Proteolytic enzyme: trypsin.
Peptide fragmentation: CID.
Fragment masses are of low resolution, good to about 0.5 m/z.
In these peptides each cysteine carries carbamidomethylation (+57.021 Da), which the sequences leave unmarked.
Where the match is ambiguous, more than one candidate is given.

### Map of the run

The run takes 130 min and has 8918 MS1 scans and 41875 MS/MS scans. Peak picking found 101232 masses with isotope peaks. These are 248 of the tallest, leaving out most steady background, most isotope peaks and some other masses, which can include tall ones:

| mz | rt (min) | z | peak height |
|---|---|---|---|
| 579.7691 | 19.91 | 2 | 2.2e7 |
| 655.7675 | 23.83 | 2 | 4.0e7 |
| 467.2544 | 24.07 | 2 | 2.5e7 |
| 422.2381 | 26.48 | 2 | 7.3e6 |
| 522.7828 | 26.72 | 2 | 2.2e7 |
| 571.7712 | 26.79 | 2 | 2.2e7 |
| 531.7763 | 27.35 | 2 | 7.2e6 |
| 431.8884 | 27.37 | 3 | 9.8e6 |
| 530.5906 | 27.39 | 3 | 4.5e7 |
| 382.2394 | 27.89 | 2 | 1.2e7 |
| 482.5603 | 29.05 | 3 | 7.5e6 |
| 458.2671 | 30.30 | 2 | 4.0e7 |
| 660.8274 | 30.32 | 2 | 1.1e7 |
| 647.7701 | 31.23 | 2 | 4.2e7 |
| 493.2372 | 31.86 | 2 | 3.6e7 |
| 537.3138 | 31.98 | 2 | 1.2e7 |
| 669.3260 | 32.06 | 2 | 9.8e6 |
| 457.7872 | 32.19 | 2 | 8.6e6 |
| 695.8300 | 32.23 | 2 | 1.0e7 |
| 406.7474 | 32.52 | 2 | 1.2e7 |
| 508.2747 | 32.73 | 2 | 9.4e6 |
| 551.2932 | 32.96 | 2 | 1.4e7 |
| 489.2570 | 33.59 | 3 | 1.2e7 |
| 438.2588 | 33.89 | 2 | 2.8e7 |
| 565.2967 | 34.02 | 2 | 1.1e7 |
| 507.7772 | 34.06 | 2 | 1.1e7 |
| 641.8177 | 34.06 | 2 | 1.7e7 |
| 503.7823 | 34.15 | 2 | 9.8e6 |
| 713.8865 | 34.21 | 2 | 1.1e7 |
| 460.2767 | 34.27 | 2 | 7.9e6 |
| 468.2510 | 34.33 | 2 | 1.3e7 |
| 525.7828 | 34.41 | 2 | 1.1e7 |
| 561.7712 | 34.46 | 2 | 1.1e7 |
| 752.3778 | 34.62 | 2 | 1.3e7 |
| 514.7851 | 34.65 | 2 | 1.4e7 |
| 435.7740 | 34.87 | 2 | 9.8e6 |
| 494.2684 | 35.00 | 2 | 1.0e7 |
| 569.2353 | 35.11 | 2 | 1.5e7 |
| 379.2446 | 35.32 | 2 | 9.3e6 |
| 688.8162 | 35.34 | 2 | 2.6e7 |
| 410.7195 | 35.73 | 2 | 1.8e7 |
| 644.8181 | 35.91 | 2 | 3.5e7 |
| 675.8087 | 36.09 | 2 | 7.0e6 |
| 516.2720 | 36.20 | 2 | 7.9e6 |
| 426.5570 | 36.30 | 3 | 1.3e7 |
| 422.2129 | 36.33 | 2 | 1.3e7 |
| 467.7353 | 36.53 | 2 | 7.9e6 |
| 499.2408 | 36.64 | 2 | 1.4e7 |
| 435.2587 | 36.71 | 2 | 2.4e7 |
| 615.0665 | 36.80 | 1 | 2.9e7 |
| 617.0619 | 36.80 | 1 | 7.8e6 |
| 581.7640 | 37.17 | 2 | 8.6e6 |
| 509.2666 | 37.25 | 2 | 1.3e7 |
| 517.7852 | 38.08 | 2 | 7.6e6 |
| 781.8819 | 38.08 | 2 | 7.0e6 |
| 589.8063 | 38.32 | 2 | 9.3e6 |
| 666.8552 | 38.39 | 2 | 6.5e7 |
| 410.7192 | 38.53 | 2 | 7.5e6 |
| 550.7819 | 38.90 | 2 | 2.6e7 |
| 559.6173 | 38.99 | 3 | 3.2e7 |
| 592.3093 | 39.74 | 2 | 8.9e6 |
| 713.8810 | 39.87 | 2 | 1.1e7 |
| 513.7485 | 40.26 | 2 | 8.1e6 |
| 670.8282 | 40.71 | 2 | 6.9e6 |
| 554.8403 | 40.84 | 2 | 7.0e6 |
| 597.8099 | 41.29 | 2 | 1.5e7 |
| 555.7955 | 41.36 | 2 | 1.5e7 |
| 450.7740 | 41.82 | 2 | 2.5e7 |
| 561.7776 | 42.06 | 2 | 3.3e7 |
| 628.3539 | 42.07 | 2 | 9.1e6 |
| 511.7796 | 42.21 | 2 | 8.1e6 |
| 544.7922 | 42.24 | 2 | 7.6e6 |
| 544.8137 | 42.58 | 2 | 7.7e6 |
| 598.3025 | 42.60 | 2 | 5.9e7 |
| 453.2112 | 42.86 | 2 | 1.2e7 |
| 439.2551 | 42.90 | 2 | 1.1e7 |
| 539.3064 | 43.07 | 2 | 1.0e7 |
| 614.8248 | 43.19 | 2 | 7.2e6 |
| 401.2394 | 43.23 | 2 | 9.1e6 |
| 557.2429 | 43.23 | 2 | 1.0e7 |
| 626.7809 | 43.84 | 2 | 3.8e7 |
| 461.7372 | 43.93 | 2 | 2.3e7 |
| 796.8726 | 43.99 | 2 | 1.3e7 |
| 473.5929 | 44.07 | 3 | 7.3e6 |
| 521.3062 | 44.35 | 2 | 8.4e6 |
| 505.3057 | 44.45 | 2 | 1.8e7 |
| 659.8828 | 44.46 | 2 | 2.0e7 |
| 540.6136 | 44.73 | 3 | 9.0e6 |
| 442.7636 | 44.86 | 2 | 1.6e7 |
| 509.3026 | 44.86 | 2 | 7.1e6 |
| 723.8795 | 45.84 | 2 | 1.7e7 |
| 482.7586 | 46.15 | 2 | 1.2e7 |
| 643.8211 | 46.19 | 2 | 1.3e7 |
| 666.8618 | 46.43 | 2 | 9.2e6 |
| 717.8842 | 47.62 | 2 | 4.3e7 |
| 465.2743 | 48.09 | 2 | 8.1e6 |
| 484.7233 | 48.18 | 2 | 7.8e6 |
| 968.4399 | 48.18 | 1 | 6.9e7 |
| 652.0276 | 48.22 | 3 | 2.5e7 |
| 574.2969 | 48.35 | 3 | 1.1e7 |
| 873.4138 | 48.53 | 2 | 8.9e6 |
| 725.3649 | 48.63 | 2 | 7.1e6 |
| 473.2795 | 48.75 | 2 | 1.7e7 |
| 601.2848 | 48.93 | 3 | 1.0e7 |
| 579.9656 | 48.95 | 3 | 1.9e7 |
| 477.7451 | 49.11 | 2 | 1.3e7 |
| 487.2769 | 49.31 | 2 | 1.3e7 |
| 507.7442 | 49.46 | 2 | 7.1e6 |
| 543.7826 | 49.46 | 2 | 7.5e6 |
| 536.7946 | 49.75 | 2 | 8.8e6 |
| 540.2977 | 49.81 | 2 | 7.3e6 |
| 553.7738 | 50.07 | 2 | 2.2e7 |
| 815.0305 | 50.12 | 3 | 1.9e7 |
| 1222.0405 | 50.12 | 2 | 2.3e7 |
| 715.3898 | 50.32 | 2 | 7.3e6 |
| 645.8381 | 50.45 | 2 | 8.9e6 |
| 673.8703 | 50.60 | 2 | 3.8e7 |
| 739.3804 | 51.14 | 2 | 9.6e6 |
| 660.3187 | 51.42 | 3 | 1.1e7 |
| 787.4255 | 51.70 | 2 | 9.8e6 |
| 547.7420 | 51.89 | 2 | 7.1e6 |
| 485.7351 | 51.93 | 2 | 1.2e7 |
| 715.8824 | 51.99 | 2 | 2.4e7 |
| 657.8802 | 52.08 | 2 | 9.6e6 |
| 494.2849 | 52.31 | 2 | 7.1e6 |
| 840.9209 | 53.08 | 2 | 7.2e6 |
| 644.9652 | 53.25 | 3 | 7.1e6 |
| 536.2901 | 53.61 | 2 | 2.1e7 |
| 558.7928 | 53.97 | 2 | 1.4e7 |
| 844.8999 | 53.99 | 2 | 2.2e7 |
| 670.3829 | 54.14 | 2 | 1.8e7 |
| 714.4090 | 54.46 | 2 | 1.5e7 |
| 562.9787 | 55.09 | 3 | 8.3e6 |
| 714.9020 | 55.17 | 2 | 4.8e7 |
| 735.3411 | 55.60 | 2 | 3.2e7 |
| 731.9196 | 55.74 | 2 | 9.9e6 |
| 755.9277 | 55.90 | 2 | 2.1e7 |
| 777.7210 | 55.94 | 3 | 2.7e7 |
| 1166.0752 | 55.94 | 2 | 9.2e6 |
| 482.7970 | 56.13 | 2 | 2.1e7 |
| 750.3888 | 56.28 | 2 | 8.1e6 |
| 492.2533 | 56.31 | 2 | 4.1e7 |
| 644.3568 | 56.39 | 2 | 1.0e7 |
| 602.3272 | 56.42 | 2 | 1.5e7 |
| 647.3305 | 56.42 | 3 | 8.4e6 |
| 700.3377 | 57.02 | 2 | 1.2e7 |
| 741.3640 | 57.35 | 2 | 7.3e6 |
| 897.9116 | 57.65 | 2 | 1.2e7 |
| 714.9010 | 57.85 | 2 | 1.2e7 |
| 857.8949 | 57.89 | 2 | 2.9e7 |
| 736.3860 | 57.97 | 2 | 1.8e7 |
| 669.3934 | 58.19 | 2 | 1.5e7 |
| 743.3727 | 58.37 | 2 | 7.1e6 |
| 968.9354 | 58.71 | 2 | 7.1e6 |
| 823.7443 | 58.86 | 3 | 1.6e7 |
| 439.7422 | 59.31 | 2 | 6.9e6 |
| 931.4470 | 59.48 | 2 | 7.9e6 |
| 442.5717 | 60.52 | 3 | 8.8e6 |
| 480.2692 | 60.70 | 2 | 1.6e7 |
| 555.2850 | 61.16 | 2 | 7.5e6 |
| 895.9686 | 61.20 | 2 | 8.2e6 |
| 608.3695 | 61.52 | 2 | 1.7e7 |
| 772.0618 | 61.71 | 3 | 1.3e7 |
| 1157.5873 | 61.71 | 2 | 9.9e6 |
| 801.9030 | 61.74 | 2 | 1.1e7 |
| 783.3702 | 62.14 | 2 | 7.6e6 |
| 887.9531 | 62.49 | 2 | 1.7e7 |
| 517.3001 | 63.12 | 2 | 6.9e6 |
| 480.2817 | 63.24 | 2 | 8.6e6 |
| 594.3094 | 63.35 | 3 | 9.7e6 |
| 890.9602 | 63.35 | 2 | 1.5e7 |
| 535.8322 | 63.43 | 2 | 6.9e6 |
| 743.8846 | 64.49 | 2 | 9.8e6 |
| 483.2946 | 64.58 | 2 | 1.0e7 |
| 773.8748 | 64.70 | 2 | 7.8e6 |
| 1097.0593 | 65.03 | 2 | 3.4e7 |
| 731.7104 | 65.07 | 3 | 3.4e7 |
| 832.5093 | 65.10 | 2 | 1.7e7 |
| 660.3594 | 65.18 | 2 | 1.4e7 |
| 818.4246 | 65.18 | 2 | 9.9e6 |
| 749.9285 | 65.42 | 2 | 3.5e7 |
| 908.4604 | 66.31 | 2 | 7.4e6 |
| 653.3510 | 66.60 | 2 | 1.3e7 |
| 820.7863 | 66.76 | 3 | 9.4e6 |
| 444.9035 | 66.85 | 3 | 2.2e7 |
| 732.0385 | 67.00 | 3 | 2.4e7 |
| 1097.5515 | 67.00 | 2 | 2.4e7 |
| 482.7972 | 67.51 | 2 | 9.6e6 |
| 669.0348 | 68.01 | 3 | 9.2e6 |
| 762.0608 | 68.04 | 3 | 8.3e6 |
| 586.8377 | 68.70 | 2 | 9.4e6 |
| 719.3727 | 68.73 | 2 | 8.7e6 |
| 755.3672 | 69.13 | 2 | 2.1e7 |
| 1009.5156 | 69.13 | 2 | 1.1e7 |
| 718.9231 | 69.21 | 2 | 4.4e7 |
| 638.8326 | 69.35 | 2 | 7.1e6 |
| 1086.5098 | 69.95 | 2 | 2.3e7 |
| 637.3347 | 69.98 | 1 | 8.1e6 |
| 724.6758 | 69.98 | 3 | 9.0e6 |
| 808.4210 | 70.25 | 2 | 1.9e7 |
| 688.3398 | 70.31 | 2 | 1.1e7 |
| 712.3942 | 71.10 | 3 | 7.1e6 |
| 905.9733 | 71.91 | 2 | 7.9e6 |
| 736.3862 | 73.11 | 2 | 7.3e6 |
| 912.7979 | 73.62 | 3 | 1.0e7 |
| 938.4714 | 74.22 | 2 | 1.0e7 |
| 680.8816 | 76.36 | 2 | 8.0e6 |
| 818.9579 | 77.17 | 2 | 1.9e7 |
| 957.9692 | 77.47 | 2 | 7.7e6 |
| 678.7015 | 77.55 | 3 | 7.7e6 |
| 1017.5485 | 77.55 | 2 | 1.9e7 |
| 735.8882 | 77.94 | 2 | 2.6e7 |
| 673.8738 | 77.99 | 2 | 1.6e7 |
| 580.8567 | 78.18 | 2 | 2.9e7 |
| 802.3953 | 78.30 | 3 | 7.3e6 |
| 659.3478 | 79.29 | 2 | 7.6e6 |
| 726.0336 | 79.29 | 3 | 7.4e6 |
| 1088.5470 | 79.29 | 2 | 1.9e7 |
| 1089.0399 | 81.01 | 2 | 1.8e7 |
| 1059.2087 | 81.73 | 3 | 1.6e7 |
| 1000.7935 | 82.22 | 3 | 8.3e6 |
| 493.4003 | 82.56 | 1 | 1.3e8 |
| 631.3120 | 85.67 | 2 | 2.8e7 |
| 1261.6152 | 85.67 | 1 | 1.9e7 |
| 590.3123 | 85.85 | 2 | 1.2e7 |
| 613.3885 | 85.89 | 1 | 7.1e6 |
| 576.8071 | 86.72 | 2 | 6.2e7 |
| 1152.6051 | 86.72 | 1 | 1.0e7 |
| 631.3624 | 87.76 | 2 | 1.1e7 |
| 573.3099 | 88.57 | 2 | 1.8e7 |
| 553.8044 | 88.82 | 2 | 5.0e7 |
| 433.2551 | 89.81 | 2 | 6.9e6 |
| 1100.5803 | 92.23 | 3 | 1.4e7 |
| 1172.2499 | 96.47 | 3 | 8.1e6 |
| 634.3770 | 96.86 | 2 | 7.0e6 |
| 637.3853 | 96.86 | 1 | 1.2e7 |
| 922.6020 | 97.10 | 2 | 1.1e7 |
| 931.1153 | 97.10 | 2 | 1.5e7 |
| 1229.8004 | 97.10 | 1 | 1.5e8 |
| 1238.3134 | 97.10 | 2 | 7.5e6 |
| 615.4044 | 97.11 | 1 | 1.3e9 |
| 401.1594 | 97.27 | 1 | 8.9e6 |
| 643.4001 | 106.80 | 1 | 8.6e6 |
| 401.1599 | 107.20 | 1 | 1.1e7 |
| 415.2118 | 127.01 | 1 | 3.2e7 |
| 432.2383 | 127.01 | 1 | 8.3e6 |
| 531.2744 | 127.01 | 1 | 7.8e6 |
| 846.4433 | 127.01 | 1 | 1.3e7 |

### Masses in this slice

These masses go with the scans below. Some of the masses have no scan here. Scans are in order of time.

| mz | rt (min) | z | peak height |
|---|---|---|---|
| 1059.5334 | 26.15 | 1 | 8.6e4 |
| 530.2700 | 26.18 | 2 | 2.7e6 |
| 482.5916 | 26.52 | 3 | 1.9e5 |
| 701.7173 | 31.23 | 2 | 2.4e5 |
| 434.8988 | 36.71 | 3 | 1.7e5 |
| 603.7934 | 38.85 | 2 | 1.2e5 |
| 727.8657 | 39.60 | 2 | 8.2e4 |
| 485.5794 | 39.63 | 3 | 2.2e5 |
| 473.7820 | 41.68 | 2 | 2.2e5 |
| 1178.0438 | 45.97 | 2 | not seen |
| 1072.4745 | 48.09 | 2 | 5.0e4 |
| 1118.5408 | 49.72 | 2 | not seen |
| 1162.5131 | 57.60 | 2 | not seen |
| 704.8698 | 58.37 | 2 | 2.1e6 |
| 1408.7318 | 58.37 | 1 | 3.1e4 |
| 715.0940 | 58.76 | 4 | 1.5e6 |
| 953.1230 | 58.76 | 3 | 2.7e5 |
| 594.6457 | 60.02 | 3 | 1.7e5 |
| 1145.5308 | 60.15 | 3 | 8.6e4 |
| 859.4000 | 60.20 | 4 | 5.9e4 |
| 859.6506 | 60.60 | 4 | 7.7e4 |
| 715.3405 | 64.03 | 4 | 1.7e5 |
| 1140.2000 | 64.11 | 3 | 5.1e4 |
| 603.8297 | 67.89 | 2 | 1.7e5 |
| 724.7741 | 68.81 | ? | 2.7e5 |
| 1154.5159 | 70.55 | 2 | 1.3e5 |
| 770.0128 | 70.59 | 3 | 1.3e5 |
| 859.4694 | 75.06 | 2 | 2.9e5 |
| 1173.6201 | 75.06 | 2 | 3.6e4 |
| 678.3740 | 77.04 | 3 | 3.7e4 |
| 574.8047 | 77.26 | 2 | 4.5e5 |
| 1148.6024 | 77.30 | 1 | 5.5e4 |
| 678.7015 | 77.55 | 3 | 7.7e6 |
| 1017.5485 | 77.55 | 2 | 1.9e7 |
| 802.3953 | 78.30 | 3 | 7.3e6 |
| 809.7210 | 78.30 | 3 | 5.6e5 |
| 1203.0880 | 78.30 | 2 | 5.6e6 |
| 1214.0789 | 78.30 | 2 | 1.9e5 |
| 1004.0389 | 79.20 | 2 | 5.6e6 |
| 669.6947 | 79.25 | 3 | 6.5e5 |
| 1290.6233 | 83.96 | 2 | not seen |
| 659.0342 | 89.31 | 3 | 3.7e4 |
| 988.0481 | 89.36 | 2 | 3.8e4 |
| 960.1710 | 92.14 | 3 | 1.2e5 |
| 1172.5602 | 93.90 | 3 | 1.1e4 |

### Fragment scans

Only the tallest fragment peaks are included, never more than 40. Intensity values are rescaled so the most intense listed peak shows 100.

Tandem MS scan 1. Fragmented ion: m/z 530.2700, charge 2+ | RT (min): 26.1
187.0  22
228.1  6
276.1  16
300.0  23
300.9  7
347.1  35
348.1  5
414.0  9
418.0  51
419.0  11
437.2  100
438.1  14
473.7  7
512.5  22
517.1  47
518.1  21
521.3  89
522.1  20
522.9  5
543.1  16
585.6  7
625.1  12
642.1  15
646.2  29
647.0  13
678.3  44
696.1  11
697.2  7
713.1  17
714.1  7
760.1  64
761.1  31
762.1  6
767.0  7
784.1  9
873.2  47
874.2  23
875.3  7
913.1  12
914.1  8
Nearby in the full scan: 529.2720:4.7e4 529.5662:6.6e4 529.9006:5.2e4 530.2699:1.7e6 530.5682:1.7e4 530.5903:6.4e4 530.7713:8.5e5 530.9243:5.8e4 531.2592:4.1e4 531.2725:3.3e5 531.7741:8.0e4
Interpretation: GELNEVAAEK
Chance of being right: 99%
Peak labels:
y2 +EK: 276.1
y3 +A: 347.1
y4 +A: 418.0
y5 +V: 517.1
y6 +E: 646.2
y7 +N: 760.1
y8 +L: 873.2
y8++: 437.2
b2 +GE: 187.0
b3 +L: 300.0
b4 +N: 414.0
b5 +E: 543.1
b6 +V: 642.1
b7 +A: 713.1
b8 +A: 784.1
b9 +E: 913.1
b6-NH3: 625.1
b7-NH3: 696.1
b8-NH3: 767.0
precursor-H2O++: 521.3
y4 isotope: 419.0
y5 isotope: 518.1
y6 isotope: 647.0
b7 isotope: 714.1
y7 isotope: 761.1
y8 isotope: 874.2
b9 isotope: 914.1

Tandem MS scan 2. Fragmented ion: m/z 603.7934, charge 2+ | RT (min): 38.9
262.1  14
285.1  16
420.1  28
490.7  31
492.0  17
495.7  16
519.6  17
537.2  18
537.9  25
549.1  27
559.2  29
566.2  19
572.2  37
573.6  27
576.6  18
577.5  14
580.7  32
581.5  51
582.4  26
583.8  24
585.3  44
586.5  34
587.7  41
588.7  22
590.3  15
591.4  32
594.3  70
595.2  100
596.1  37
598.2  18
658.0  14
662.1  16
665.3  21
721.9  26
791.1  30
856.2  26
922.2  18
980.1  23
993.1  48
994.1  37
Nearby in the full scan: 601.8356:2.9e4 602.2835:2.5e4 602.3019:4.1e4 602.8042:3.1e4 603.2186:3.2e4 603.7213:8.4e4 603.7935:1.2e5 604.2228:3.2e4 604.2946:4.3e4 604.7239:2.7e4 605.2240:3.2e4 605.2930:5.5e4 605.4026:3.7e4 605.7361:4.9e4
Interpretation: NVAMELESASR
Chance of being right: 99%
Peak labels:
y2 +SR: 262.1
y4 +SA: 420.1
y5 +E: 549.1
y6 +L: 662.1
y7 +E: 791.1
y8 +M: 922.2
y9 +A: 993.1
b3 +NVA: 285.1
b6 +MEL: 658.0
b8-H2O: 856.2
precursor-H2O++: 594.3
y9 isotope: 994.1

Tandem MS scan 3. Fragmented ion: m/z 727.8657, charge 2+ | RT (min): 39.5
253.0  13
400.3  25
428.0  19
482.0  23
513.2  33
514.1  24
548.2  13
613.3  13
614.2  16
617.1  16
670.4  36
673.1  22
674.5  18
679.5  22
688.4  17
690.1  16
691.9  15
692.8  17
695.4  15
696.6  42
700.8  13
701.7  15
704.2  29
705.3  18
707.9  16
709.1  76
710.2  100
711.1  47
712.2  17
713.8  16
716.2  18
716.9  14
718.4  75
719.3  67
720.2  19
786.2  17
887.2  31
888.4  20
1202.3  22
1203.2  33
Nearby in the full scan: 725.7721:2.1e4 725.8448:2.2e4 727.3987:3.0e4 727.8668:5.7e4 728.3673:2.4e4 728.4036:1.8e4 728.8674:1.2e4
Interpretation: DHSDITLQELQR
Chance of being right: 90%
Peak labels:
y5: 673.1
y6 +L: 786.2
y7 +T: 887.2
y10 +SDI: 1202.3
y11++ +H: 670.4
b2 +DH: 253.0
precursor-H2O++: 718.4
y7 isotope: 888.4

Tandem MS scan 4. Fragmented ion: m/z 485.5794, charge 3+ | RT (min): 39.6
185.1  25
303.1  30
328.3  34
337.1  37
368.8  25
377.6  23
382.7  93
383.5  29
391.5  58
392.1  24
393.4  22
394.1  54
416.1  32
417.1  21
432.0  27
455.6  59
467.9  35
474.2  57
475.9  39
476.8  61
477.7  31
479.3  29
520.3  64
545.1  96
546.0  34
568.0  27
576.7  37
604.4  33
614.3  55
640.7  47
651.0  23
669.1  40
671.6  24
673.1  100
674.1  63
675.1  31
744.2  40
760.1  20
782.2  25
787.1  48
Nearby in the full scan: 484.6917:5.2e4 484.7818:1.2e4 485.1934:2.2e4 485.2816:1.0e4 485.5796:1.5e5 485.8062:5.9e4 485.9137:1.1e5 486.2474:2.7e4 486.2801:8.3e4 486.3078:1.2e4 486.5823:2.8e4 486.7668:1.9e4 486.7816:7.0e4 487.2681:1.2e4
Interpretation: DHSDITLQELQR
Chance of being right: 99%
Peak labels:
y2 +QR: 303.1
y3 +L: 416.1
y4 +E: 545.1
y5 +Q: 673.1
y6++ +L: 394.1
b6: 669.1
b7 +L: 782.2
b7++: 391.5
b8++ +Q: 455.6
b9++ +E: 520.3
b10++ +L: 576.7
b11++ +Q: 640.7
b5 or b10-H2O++: 568.0
y4 isotope: 546.0

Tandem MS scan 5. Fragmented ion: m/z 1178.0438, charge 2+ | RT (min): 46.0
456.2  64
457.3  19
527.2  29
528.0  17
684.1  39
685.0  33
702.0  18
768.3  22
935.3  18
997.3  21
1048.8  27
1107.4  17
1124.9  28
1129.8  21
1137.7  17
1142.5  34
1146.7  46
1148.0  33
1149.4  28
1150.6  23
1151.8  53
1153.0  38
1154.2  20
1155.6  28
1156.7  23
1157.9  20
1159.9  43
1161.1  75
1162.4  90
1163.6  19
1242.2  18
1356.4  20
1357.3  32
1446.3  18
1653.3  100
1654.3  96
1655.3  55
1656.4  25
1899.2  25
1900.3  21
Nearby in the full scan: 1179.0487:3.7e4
Interpretation: EEEENAPAEDEDTGAQIAPIVK
Chance of being right: 90%
Peak labels:
y4: 456.2
y5 +A: 527.2
y7 +QI: 768.3
y10 +TGA: 997.3
y13 +DED: 1356.4
y20++: 1048.8
b6: 702.0
b6-H2O: 684.1
y4 isotope: 457.3

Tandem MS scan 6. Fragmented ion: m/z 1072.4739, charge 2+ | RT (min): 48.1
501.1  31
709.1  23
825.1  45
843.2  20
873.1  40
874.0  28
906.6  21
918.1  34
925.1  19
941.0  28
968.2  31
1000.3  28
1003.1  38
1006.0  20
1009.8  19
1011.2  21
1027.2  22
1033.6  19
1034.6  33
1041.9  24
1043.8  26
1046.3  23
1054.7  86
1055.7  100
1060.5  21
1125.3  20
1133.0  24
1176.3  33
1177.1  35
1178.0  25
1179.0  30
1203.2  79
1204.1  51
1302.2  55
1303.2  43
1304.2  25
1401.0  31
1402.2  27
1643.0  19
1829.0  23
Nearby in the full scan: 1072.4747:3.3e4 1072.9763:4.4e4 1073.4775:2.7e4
Interpretation: EGQENGGAVVAEEEEDWPAK
Chance of being right: 90%
Peak labels:
y4: 501.1
y8: 1003.1
y10 +AE: 1203.2
y11 +V: 1302.2
b10: 941.0
b9-NH3: 825.1
y10 isotope: 1204.1
y11 isotope: 1303.2

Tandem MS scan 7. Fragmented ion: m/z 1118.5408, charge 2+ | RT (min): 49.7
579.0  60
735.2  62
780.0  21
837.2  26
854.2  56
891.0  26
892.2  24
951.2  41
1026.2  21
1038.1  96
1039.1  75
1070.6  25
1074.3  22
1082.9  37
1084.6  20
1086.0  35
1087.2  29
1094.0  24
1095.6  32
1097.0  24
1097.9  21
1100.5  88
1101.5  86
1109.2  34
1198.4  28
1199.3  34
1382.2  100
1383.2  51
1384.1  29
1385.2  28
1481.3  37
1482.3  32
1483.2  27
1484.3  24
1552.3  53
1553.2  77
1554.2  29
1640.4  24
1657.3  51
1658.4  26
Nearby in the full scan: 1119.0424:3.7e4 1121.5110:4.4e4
Interpretation: IAQASNVAVCLASSEGVSEESK
Chance of being right: 90%
Peak labels:
y5: 579.0
y7 +GV: 735.2
y9 +SE: 951.2
y10 +S: 1038.1
y11 +A: 1109.2
y13 +CL: 1382.2
y14 +V: 1481.3
y15 +A: 1552.3
y20++: 1026.2
b9: 854.2
b12 +CLA: 1198.4
b9-NH3: 837.2
b17-NH3: 1640.4
y10 isotope: 1039.1
y13 isotope: 1383.2
y14 isotope: 1482.3

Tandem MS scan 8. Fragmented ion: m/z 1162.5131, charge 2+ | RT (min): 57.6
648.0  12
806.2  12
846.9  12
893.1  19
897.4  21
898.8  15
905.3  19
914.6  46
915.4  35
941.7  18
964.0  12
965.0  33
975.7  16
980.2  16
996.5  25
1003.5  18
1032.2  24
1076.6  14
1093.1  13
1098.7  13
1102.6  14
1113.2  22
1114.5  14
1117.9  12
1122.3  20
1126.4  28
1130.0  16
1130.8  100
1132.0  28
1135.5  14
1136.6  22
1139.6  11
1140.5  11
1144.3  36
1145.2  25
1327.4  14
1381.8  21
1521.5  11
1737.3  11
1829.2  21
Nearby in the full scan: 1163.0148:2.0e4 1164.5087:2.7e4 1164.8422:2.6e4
Interpretation: ATCYPSFM[Oxidation]EQLSSSASAVESR
Chance of being right: 90%
Peak labels:
y6: 648.0
y8 +SA: 806.2
y9 +S: 893.1
y10 +S: 980.2
y11 +L: 1093.1
y17++: 914.6
y18++ +Y: 996.5
y19++ +C: 1076.6
b11-NH3: 1327.4

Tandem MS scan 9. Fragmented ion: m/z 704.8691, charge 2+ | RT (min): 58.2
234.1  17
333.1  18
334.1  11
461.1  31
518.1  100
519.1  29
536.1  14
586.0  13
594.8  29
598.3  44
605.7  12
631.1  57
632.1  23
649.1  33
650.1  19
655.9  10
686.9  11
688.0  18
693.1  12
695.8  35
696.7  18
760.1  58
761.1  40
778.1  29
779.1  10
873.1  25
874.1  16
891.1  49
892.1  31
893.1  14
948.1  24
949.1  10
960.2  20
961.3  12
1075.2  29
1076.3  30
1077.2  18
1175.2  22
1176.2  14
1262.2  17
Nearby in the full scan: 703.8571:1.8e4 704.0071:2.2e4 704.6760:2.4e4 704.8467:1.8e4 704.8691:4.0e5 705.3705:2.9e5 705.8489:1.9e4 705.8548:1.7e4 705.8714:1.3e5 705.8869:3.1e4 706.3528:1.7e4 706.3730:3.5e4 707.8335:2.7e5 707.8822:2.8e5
Interpretation: GYLDSLEIGQVSK
Chance of being right: 99%
Peak labels:
y3 +VSK: 333.1
y4 +Q: 461.1
y5 +G: 518.1
y6 +I: 631.1
y7 +E: 760.1
y9 +SL: 960.2
y10 +D: 1075.2
y11++ +L: 594.8
b5: 536.1
b6 +L: 649.1
b7 +E: 778.1
b8 +I: 891.1
b9 +G: 948.1
b10 +Q: 1076.3
b11 +V: 1175.2
y8 or b8-H2O: 873.1
precursor-H2O++: 695.8
y5 isotope: 519.1
y6 isotope: 632.1
b7 isotope: 779.1
b8 isotope: 892.1
b9 isotope: 949.1
y9 isotope: 961.3
b10 isotope: 1077.2
b11 isotope: 1176.2

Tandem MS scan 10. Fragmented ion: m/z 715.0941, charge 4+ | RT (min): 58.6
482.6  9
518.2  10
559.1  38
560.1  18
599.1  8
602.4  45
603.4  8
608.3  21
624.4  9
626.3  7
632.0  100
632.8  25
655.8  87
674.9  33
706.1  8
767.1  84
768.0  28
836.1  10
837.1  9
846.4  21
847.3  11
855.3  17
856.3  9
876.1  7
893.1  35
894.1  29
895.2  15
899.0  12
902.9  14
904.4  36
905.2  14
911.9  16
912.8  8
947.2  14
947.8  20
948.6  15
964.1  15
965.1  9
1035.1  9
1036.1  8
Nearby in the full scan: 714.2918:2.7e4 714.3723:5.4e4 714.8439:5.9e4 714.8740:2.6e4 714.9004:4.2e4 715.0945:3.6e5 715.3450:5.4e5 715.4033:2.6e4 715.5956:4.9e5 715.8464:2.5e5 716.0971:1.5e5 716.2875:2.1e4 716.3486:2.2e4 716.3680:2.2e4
Interpretation: VGGLNHSHATQDLYESIAAGNYPEWK
Chance of being right: 90%
Peak labels:
y4: 559.1
y6 +NY: 836.1
y7 +G: 893.1
y8 +A: 964.1
y8++: 482.6
y9 +A: 1035.1
y9++: 518.2
b17++: 911.9
b17+++: 608.3
b18+++ +A: 632.0
b19+++ +A: 655.8
b20+++ +G: 674.9
b22+++ +NY: 767.1
b25+++ +PEW: 904.4
b16-H2O++: 846.4
b17-H2O++: 902.9
b16++ or b9-H2O: 855.3
b18++ or y8-NH3: 947.2
y4 isotope: 560.1
y8 isotope: 965.1
y9 isotope: 1036.1

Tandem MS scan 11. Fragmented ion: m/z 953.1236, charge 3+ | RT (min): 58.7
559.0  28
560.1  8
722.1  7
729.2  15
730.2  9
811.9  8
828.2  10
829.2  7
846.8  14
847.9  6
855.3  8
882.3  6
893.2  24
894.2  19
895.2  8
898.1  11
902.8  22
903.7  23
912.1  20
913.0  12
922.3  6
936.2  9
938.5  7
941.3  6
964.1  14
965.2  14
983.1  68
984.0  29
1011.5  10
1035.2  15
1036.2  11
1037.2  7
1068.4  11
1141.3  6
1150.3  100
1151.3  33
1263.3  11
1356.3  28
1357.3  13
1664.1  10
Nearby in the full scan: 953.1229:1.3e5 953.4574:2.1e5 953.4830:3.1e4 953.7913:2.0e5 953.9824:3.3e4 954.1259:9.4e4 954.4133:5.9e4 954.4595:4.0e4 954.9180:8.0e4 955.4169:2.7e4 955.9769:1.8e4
The same neutral mass as scan 10, in a different charge state and at about the same time. Recurring here: scan 10's b17++, y4, y7, y8 and y9.
Interpretation: VGGLNHSHATQDLYESIAAGNYPEWK
Chance of being right: 90%
Peak labels:
y4: 559.0
y5 +Y: 722.1
y7 +GN: 893.2
y8 +A: 964.1
y9 +A: 1035.2
y23+++: 882.3
b16++: 855.3
b17++ +I: 912.1
b19++ +AA: 983.1
b20++ +G: 1011.5
b21++ +N: 1068.4
b22++ +Y: 1150.3
b24++ +PE: 1263.3
b25++ +W: 1356.3
b17-H2O++: 902.8
b18-H2O++: 938.5
b16-NH3++ or b16-H2O++: 846.8
y9 isotope: 1036.2

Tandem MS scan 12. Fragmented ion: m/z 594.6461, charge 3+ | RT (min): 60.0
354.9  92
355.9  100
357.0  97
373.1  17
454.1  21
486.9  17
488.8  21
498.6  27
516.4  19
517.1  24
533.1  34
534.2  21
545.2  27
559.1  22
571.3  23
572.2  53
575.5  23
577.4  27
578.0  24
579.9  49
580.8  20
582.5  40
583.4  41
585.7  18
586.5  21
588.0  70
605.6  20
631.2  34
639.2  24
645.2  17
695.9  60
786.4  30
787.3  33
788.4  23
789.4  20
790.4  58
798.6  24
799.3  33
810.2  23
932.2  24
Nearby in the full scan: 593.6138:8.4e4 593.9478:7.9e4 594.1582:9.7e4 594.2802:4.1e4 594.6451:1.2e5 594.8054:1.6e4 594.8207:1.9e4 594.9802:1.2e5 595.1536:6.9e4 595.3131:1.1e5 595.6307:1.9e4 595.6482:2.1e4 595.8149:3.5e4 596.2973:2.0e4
Interpretation: GKPGSVIFWNYTLDGK
Chance of being right: 85%
Runners-up: other, probability 15%
Peak labels:
y5: 533.1
y6 +Y: 695.9
y7 +N: 810.2
y8++ +W: 498.6
y9++ +F: 572.2
y14++: 799.3
b7: 639.2
b8 +F: 786.4
b9++ +W: 486.9

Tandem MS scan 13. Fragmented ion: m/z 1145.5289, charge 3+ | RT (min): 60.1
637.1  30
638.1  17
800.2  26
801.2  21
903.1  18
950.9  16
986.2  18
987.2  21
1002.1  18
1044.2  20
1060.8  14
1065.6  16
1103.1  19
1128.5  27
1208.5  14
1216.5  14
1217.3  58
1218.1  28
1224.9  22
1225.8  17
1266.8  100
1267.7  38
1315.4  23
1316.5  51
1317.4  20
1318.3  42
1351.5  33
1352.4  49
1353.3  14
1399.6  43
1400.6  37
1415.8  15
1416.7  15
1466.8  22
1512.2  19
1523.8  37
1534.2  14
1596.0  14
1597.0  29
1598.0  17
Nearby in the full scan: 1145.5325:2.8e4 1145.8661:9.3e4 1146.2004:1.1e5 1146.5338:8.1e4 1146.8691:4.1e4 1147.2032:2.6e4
Interpretation: GAIM[Oxidation]DTQAVVEGCSSGHIAGYGGDVWYPQPAPK
Chance of being right: 90%
Peak labels:
y6: 637.1
y7 +Y: 800.2
y8 +W: 986.2
y20++: 1044.2
y23++ +EGC: 1217.3
y24++ +V: 1266.8
y25++ +V: 1316.5
y26++ +A: 1351.5
y27++ +Q: 1415.8
y29++ +DT: 1523.8
y30++ +M[Oxidation]: 1597.0
y31+++ +I: 1103.1
b9: 903.1
b19++: 950.9
b21++ +GY: 1060.8
b25++: 1224.9
b26++ +W: 1318.3
b27++ +Y: 1399.6
b29++ +PQ: 1512.2
b31++ +PA: 1596.0

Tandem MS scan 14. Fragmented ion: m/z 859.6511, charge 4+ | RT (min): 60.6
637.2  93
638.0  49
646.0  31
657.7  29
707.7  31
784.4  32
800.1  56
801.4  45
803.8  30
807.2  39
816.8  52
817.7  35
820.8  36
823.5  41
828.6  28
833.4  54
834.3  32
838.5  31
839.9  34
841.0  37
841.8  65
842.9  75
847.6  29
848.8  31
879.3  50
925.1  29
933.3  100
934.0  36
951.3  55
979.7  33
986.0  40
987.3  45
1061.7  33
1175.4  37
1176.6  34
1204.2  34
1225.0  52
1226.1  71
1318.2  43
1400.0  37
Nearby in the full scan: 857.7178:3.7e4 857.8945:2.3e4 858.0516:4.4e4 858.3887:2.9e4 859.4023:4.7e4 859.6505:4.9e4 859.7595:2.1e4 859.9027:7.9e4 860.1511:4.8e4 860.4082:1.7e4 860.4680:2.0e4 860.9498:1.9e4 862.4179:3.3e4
Interpretation: GAIM[Oxidation]DTQAVVEGCSSGHIAGYGGDVWYPQPAPK picked at isotope +1
Chance of being right: 90%
Peak labels:
y6: 637.2
y7 +Y: 800.1
y12++: 657.7
b20++: 979.7
b24++: 1175.4
b25++ +V: 1225.0
b26++ +W: 1318.2
b27++ +Y: 1400.0
y6 isotope: 638.0

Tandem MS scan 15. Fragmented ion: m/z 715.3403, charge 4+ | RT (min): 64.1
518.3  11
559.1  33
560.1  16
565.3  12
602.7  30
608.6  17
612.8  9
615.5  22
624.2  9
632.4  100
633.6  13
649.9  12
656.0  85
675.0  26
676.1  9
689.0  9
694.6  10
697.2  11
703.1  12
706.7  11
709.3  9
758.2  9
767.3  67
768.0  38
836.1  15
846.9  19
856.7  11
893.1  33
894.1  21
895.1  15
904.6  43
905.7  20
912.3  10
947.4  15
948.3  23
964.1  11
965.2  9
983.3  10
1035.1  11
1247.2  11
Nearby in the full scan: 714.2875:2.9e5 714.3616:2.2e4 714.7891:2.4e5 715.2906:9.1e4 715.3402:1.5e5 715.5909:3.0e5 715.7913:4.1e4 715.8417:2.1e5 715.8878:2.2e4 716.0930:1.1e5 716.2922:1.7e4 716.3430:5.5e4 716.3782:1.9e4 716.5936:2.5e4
Interpretation: VGGLN[Deamidated]HSHATQDLYESIAAGNYPEWK
Chance of being right: 35%
Runners-up: VGGLNHSHATQ[Deamidated]DLYESIAAGNYPEWK, probability 10%; VGGLNHSHATQDLYESIAAGN[Deamidated]YPEWK, probability 10%; other, probability 45%
Peak labels (top candidate):
y4: 559.1
y6 +NY: 836.1
y7 +G: 893.1
y8 +A: 964.1
y9 +A: 1035.1
y9++: 518.3
b17++: 912.3
b17+++: 608.6
b18+++ +A: 632.4
b19++ +A: 983.3
b19+++: 656.0
b20+++ +G: 675.0
b22+++ +NY: 767.3
b25+++ +PEW: 904.6
y4 isotope: 560.1
y7 isotope: 894.1

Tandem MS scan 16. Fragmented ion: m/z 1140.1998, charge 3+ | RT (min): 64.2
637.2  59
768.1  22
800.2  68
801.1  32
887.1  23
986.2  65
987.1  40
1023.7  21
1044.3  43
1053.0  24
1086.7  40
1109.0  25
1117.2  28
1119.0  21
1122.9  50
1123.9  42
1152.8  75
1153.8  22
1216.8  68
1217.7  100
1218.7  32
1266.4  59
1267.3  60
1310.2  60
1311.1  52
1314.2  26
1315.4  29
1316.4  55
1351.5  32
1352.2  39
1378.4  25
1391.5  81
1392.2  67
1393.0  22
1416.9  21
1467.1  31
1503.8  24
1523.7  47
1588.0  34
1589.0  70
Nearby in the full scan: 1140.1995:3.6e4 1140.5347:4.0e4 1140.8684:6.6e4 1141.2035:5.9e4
Against scan 13, the neutral mass is about 15.99 Da lighter. The peaks in common include scan 13's y6, y7, y24++, y25++, y26++ and y29++. Shifted by that mass, divided by the ion's charge: that scan's b9 to 887.1, b21++ to 1053.0, b26++ to 1310.2, b27++ to 1391.5, b29++ to 1503.8.
Interpretation: GAIMDTQAVVEGCSSGHIAGYGGDVWYPQPAPK
Chance of being right: 99%
Peak labels:
y6: 637.2
y7 +Y: 800.2
y14++: 768.1
y22++: 1152.8
y24++ +VE: 1266.4
y25++ +V: 1316.4
y26++ +A: 1351.5
y29++ +DTQ: 1523.7
y30++ +M: 1589.0
b9: 887.1
b21++: 1053.0
b26++: 1310.2
b27++ +Y: 1391.5
b29++ +PQ: 1503.8
b31++ +PA: 1588.0
b13-NH3: 1315.4
y8 or b10: 986.2
b25++ or y23++: 1216.8
y12 or b13-H2O: 1314.2
y7 isotope: 801.1

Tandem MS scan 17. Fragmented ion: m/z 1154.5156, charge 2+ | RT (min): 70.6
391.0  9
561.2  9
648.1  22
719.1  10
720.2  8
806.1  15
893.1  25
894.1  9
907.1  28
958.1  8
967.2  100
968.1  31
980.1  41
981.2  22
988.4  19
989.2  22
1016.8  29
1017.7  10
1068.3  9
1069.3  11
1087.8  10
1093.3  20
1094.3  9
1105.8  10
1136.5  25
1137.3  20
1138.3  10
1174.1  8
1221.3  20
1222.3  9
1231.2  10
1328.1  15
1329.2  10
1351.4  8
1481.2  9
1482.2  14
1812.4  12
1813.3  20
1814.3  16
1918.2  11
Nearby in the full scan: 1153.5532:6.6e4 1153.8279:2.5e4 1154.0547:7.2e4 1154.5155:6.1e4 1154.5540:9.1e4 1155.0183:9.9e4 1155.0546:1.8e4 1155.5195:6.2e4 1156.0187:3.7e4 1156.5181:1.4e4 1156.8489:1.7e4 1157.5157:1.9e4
Against scan 8, the neutral mass is about 15.99 Da lighter. The peaks in common include scan 8's y6, y8, y9, y10 and y11. Shifted by that mass, divided by the ion's charge: that scan's y17++ to 907.1, y18++ to 988.4, y19++ to 1068.3.
Interpretation: ATCYPSFMEQLSSSASAVESR
Chance of being right: 99%
Peak labels:
y3 +ESR: 391.0
y5 +AV: 561.2
y6 +S: 648.1
y7 +A: 719.1
y8 +S: 806.1
y9 +S: 893.1
y10 +S: 980.1
y11 +L: 1093.3
y12 +Q: 1221.3
y14 +ME: 1481.2
y17 +PSF: 1812.4
y17++: 907.1
y18++ +Y: 988.4
y19++ +C: 1068.3
b8: 958.1
b11 +EQL: 1328.1
b9-H2O: 1069.3
y9 isotope: 894.1
y10 isotope: 981.2
y11 isotope: 1094.3
y12 isotope: 1222.3
b11 isotope: 1329.2

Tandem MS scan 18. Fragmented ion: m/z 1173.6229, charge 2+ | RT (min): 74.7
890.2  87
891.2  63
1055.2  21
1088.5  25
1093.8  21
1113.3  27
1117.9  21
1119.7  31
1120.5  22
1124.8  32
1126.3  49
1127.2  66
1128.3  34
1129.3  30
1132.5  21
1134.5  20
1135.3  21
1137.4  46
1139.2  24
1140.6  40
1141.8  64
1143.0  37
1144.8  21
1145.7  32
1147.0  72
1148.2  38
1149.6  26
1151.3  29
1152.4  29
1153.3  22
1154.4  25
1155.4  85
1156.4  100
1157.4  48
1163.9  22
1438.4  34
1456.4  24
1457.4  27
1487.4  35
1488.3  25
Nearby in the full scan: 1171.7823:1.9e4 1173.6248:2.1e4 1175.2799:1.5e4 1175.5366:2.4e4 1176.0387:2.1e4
Interpretation: no confident match

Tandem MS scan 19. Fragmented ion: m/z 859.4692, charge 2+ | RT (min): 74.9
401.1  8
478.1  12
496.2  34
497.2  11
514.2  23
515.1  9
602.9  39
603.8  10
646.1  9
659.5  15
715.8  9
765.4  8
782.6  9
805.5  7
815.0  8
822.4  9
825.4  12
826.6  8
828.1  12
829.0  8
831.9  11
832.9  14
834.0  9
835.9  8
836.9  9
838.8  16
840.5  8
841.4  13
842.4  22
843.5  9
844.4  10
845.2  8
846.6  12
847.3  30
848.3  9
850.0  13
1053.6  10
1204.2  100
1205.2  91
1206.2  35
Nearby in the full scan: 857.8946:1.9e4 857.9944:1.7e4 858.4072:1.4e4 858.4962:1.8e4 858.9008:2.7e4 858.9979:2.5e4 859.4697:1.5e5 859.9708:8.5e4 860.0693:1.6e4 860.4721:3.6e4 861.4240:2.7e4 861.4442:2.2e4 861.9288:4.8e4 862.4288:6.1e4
Interpretation: TSVLLPGFQQDLIMR
Chance of being right: 90%
Peak labels:
y10++: 602.9
y11++ +L: 659.5
y13++ +VL: 765.4
b4: 401.1
b5-H2O: 496.2
b10-H2O: 1053.6
b5 or y4-H2O: 514.2
b5-H2O isotope: 497.2

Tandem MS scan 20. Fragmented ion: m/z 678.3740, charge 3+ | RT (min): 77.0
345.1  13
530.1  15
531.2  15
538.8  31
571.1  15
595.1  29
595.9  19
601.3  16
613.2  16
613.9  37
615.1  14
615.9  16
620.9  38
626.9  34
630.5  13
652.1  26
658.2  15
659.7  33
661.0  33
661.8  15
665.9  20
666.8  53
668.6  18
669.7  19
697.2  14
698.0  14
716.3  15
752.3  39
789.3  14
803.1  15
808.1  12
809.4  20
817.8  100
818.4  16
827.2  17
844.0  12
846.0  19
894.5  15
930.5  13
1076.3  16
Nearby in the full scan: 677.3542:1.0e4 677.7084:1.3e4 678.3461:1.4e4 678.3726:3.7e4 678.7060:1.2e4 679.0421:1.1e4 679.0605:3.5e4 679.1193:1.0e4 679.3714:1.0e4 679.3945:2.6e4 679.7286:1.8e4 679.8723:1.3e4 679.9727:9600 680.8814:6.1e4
Interpretation: IGPTEPSPLAILENANGLAR
Chance of being right: 90%
Peak labels:
y5: 530.1
y6 +A: 601.3
y11++: 571.1
b6: 595.1
b11: 1076.3
b11++: 538.8
b13++ +LE: 659.7
b15++ +NA: 752.3
b16++ +N: 809.4
b18++ +GL: 894.5
y7-H2O: 697.2
y8-NH3: 827.2

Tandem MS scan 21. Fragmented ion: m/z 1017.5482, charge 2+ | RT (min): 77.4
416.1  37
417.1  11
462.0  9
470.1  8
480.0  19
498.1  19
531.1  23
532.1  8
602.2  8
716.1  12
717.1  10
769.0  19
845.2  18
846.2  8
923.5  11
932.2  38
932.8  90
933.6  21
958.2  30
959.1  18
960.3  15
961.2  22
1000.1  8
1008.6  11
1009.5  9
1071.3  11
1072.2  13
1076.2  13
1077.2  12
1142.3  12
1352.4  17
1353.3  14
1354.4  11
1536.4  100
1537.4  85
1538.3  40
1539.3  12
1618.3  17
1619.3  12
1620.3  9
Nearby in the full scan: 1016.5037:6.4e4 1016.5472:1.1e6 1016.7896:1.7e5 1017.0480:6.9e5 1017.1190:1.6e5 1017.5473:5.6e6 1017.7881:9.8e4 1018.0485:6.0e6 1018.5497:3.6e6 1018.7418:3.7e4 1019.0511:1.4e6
Interpretation: IGPTEPSPLAILENAN[Deamidated]GLAR
Chance of being right: 95%
Peak labels:
y4: 416.1
y5 +N[Deamidated]: 531.1
y6 +A: 602.2
y7 +N: 716.1
y8 +E: 845.2
y9 +L: 958.2
y10 +I: 1071.3
y11 +A: 1142.3
y13 +PL: 1352.4
y15 +PS: 1536.4
y15++: 769.0
y18++ +PTE: 932.8
y19++ +G: 961.2
b5: 498.1
b11: 1076.2
y18-H2O++: 923.5
b5-H2O: 480.0
a5: 470.1
precursor-H2O++: 1008.6
y4 isotope: 417.1
y5 isotope: 532.1
y8 isotope: 846.2
y9 isotope: 959.1
y13 isotope: 1353.3
y15 isotope: 1537.4

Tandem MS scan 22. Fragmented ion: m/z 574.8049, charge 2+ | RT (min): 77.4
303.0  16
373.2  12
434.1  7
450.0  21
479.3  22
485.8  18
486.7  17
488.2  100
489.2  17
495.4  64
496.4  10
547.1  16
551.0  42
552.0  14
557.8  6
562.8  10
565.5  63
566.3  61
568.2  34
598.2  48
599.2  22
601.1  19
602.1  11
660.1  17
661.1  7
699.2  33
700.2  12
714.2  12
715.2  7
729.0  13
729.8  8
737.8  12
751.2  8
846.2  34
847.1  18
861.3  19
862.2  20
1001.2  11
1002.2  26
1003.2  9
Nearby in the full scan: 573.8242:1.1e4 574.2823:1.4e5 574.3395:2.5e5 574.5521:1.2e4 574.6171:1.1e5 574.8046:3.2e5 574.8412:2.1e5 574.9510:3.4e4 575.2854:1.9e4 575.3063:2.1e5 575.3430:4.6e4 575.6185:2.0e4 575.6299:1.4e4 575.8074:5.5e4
Interpretation: [Acetyl]-MEFTPQLLK
Chance of being right: 98%
Peak labels:
y3 +LLK: 373.2
y5 +PQ: 598.2
y6 +T: 699.2
y7 +F: 846.2
y8++ +E: 488.2
b2 +[Acetyl]-ME: 303.0
b3 +F: 450.0
b4 +T: 551.0
b8: 1002.2
precursor-H2O++: 565.5
b4 isotope: 552.0
y5 isotope: 599.2
y6 isotope: 700.2
y7 isotope: 847.1
b8 isotope: 1003.2

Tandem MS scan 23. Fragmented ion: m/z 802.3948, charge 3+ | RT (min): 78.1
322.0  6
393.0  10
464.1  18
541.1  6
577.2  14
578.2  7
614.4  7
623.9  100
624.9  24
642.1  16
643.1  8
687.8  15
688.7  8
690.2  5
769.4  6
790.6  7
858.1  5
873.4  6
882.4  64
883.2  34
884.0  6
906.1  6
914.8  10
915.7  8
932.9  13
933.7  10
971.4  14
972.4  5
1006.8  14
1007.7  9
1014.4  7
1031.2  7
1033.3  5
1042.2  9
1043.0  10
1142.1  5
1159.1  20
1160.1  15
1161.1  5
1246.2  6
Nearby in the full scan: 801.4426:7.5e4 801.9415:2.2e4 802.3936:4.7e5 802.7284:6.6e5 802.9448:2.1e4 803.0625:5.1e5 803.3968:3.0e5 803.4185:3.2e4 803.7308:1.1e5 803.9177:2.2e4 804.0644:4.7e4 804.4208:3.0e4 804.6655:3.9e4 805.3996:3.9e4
Interpretation: LTYYTPEYQPQDTDILAAFR
Chance of being right: 99%
Peak labels:
y2 +FR: 322.0
y3 +A: 393.0
y4 +A: 464.1
y5 +L: 577.2
y6 +I: 690.2
y11++: 623.9
y12++ +Q: 687.8
y13++ +Y: 769.4
y15++ +PE: 882.4
y16++ +T: 932.9
y17++ +Y: 1014.4
b4: 541.1
b5 +T: 642.1
b8 +PEY: 1031.2
b14++: 858.1
b15++ +I: 914.8
b16++ +L: 971.4
b17++ +A: 1006.8
b18++ +A: 1042.2
y15-H2O++: 873.4
b18-H2O++: 1033.3
y5 isotope: 578.2
b5 isotope: 643.1

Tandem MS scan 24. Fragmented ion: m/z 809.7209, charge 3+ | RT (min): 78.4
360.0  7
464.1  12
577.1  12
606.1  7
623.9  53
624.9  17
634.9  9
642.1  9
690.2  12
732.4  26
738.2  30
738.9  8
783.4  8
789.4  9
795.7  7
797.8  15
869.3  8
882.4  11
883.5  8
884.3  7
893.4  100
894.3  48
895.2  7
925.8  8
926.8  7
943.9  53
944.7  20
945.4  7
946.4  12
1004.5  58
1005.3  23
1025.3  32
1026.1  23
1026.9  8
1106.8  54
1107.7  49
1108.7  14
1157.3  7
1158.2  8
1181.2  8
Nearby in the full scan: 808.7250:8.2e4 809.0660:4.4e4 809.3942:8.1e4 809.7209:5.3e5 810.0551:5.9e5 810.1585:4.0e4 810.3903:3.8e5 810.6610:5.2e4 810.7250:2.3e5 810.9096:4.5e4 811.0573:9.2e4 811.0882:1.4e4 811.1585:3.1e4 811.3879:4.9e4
Against scan 23, the neutral mass is about 21.98 Da heavier. Recurring here: that scan's b5, y4, y5, y6 and y11++. Moved by the same mass, divided by the ion's charge: that scan's b14++ to 869.3, b15++ to 925.8, y15++ to 893.4, y16++ to 943.9, y17++ to 1025.3.
Interpretation: LTYYTPEYQPQDTDILAAFR, carrying a sodium ion in place of a proton (+21.982 Da) at an undetermined site
Chance of being right: 90%
Peak labels:
y4: 464.1
y5 +L: 577.1
y6 +I: 690.2
y11++: 623.9
y15++: 893.4
y16++ +T: 943.9
y17++ +Y: 1025.3
y18++ +Y: 1106.8
y19++ +T: 1157.3
b5: 642.1
b14++: 869.3
b15++ +I: 925.8
b3-H2O: 360.0

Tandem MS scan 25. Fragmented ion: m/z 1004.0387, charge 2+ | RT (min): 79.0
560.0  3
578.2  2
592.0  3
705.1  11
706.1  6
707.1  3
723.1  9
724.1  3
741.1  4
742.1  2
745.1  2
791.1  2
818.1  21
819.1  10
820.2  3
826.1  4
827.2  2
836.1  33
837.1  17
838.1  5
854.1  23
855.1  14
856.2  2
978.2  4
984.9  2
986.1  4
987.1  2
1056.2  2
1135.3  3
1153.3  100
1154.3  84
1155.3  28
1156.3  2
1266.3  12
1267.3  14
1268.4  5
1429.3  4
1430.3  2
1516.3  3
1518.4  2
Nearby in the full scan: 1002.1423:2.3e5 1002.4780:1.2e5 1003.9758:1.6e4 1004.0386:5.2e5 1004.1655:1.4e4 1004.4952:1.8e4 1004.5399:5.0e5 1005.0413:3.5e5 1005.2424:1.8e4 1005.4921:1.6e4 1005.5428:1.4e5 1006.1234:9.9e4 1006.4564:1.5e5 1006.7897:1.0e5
Interpretation: FETLSYLPPLTDEQLLK
Chance of being right: 90%
Peak labels:
y6: 745.1
y10: 1153.3
y11 +L: 1266.3
b5: 578.2
b6 +Y: 741.1
b7 +L: 854.1
y10-H2O: 1135.3
b5-H2O: 560.0
b6-H2O: 723.1
b7-H2O: 836.1
a7: 826.1
b6-H2O isotope: 724.1
b6 isotope: 742.1
b7-H2O isotope: 837.1
b7 isotope: 855.1
y10 isotope: 1154.3

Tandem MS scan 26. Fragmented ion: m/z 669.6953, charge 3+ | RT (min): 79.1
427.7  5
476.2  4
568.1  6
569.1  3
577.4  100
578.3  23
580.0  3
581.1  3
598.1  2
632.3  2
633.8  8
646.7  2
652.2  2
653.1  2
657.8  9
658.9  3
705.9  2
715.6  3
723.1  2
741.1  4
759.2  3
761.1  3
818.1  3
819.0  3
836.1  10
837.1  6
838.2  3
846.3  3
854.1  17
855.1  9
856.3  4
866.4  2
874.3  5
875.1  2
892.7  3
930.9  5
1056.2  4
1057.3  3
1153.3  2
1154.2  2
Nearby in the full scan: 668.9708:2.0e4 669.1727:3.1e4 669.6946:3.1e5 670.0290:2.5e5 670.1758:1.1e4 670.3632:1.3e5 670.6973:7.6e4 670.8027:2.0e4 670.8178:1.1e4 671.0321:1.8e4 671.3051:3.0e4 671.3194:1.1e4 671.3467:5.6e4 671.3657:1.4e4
Interpretation: FETLSYLPPLTDEQLLK
Chance of being right: 99%
Peak labels:
y7: 846.3
y10++ +PPL: 577.4
y11++ +L: 633.8
b6: 741.1
b7 +L: 854.1
b8++ +P: 476.2
b10++ +PL: 581.1
b15++: 874.3
b6-H2O: 723.1
b7-H2O: 836.1
b7-H2O isotope: 837.1
b7 isotope: 855.1

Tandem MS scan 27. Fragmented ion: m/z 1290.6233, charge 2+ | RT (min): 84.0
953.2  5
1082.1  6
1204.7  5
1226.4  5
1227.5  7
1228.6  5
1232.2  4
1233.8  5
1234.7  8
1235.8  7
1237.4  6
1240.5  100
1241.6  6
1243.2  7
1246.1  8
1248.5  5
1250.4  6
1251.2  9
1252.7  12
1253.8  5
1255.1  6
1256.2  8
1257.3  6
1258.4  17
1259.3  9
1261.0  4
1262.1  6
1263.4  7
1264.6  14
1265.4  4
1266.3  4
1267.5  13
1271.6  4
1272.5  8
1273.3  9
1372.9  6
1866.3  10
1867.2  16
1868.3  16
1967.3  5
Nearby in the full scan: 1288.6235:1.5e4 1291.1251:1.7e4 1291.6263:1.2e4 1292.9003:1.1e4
Interpretation: ALSVELTPDEMAQLESFASADEVK
Chance of being right: 60%
Runners-up: other, probability 40%
Peak labels:
y9: 953.2
y10 +E: 1082.1
y23++: 1255.1
y23-H2O++: 1246.1

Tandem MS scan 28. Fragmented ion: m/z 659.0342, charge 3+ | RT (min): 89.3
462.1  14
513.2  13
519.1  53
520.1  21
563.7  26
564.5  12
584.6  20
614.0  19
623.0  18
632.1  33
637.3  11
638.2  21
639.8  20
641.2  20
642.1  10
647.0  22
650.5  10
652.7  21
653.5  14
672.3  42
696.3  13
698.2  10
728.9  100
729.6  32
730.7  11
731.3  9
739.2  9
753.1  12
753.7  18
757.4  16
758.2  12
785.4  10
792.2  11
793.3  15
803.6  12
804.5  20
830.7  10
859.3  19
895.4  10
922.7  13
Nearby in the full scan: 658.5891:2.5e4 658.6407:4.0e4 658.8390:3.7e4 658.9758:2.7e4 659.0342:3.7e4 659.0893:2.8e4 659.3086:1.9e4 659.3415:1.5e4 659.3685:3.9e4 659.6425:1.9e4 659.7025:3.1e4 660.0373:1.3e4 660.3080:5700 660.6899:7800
Interpretation: TTIVGLIFQDGVVLGADTR
Chance of being right: 90%
Peak labels:
y4: 462.1
y5 +G: 519.1
y6 +L: 632.1
y7 +V: 731.3
b7: 698.2
b12++: 623.0
b13++ +V: 672.3
b14++ +L: 728.9
b15++ +G: 757.4
y5 isotope: 520.1

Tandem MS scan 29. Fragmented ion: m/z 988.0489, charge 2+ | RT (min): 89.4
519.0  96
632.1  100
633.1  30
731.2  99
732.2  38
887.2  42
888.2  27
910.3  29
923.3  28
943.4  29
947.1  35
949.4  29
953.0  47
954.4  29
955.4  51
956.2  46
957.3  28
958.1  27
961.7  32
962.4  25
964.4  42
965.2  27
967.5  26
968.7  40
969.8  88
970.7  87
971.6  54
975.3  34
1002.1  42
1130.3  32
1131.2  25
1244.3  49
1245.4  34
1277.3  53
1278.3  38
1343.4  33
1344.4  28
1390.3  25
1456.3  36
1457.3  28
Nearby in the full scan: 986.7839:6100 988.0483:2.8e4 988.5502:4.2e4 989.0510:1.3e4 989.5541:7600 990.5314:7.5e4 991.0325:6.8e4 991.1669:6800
The same neutral mass as scan 28, in a different charge state and at about the same time. Recurring here: that scan's y5, y6 and y7.
Interpretation: TTIVGLIFQDGVVLGADTR
Chance of being right: 90%
Peak labels:
y5: 519.0
y6 +L: 632.1
y7 +V: 731.2
y9 +GV: 887.2
y10 +D: 1002.1
y11 +Q: 1130.3
y12 +F: 1277.3
y13 +I: 1390.3
b12: 1244.3
b13 +V: 1343.4
y6 isotope: 633.1
y7 isotope: 732.2
y9 isotope: 888.2
y11 isotope: 1131.2
b12 isotope: 1245.4
y12 isotope: 1278.3
b13 isotope: 1344.4

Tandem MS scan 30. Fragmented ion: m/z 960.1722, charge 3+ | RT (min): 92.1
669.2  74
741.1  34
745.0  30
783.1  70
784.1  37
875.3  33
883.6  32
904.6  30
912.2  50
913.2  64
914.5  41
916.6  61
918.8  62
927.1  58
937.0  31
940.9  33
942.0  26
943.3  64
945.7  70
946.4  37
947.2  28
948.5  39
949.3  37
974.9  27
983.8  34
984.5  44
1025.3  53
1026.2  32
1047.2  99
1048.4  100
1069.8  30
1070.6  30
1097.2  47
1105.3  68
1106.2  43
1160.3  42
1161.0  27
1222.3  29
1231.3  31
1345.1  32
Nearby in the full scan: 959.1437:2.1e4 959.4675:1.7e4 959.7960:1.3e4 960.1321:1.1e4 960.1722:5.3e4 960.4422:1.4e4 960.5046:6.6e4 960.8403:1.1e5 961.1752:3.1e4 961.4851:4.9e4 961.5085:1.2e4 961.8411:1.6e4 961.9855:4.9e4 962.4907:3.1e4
Interpretation: DKVDIAVLNTAGQELQSAIENPHFGVL
Chance of being right: 90%
Peak labels:
y6: 669.2
y7 +N: 783.1
y8 +E: 912.2
y9 +I: 1025.3
y20++: 1069.8
b7: 741.1
b18++: 927.1
b19++ +I: 983.8
b20++ +E: 1048.4
b21++ +N: 1105.3
b23++ +PH: 1222.3
b19-H2O++: 974.9
y9 isotope: 1026.2

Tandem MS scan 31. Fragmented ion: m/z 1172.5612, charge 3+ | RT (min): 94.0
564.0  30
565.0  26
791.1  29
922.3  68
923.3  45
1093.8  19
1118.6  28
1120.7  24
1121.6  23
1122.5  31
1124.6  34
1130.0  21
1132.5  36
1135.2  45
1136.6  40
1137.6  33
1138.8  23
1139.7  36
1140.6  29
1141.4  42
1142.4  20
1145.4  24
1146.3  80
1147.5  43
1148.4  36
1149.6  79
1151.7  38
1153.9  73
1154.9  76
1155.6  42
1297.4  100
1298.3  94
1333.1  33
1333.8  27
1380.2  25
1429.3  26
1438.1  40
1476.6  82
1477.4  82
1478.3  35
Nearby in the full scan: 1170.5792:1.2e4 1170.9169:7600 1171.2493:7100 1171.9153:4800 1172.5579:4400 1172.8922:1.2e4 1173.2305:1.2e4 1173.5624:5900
Interpretation: LVLVDTPLAPYFSECITSEDLDDMNIEIM[Oxidation]R
Chance of being right: 50%
Runners-up: LVLVDTPLAPYFSECLTSEDLDDMNIEIM[Oxidation]R, probability 10%; other, probability 40%
Peak labels (top candidate):
y4: 564.0
y6 +NI: 791.1
y7 +M: 922.3
y18++: 1093.8
y22++: 1333.1
y24++ +PL: 1438.1
b26++: 1476.6
y24-H2O++: 1429.3
y21++ or b23++: 1297.4
y7 isotope: 923.3

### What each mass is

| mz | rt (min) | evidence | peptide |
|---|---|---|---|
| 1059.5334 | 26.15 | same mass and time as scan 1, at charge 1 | GELNEVAAEK |
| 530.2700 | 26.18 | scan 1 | GELNEVAAEK |
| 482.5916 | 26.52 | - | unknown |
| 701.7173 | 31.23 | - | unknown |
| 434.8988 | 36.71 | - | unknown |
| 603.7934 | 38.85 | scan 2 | NVAMELESASR |
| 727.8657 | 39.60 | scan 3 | DHSDITLQELQR |
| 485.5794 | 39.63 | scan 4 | DHSDITLQELQR |
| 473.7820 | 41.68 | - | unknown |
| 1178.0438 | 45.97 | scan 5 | EEEENAPAEDEDTGAQIAPIVK |
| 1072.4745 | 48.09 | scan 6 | EGQENGGAVVAEEEEDWPAK |
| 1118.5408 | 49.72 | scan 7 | IAQASNVAVCLASSEGVSEESK |
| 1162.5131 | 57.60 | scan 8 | ATCYPSFM[Oxidation]EQLSSSASAVESR |
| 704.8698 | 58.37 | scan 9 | GYLDSLEIGQVSK |
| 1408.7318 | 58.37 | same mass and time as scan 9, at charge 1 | GYLDSLEIGQVSK |
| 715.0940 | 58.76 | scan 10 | VGGLNHSHATQDLYESIAAGNYPEWK |
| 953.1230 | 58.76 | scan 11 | VGGLNHSHATQDLYESIAAGNYPEWK |
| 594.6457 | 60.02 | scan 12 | GKPGSVIFWNYTLDGK |
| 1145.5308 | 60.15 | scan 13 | GAIM[Oxidation]DTQAVVEGCSSGHIAGYGGDVWYPQPAPK |
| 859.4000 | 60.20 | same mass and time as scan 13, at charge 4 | GAIM[Oxidation]DTQAVVEGCSSGHIAGYGGDVWYPQPAPK |
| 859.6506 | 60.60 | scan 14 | GAIM[Oxidation]DTQAVVEGCSSGHIAGYGGDVWYPQPAPK picked at isotope +1 |
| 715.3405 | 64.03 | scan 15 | VGGLN[Deamidated]HSHATQDLYESIAAGNYPEWK (only a guess) |
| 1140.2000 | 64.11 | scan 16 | GAIMDTQAVVEGCSSGHIAGYGGDVWYPQPAPK |
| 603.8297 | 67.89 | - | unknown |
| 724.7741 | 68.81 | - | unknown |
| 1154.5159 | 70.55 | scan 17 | ATCYPSFMEQLSSSASAVESR |
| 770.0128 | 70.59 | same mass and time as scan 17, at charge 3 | ATCYPSFMEQLSSSASAVESR |
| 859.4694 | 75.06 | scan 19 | TSVLLPGFQQDLIMR |
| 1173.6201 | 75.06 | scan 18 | unknown |
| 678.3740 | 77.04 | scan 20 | IGPTEPSPLAILENANGLAR |
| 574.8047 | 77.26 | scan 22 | [Acetyl]-MEFTPQLLK |
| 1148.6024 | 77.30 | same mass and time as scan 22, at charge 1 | [Acetyl]-MEFTPQLLK |
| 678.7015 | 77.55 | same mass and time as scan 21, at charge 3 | IGPTEPSPLAILENAN[Deamidated]GLAR |
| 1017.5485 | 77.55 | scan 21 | IGPTEPSPLAILENAN[Deamidated]GLAR |
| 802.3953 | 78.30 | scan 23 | LTYYTPEYQPQDTDILAAFR |
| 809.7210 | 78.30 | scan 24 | LTYYTPEYQPQDTDILAAFR and a sodium ion in place of a proton (+21.982 Da), position not fixed by the fragments |
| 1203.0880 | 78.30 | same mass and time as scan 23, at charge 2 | LTYYTPEYQPQDTDILAAFR |
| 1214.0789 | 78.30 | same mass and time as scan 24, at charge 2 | LTYYTPEYQPQDTDILAAFR and a sodium ion in place of a proton (+21.982 Da), position not fixed by the fragments |
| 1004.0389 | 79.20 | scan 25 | FETLSYLPPLTDEQLLK |
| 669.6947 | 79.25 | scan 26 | FETLSYLPPLTDEQLLK |
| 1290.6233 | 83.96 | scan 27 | ALSVELTPDEMAQLESFASADEVK (uncertain) |
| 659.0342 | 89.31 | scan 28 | TTIVGLIFQDGVVLGADTR |
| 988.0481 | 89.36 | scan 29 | TTIVGLIFQDGVVLGADTR |
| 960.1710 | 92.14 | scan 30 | DKVDIAVLNTAGQELQSAIENPHFGVL |
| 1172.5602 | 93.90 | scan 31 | LVLVDTPLAPYFSECITSEDLDDMNIEIM[Oxidation]R (uncertain) |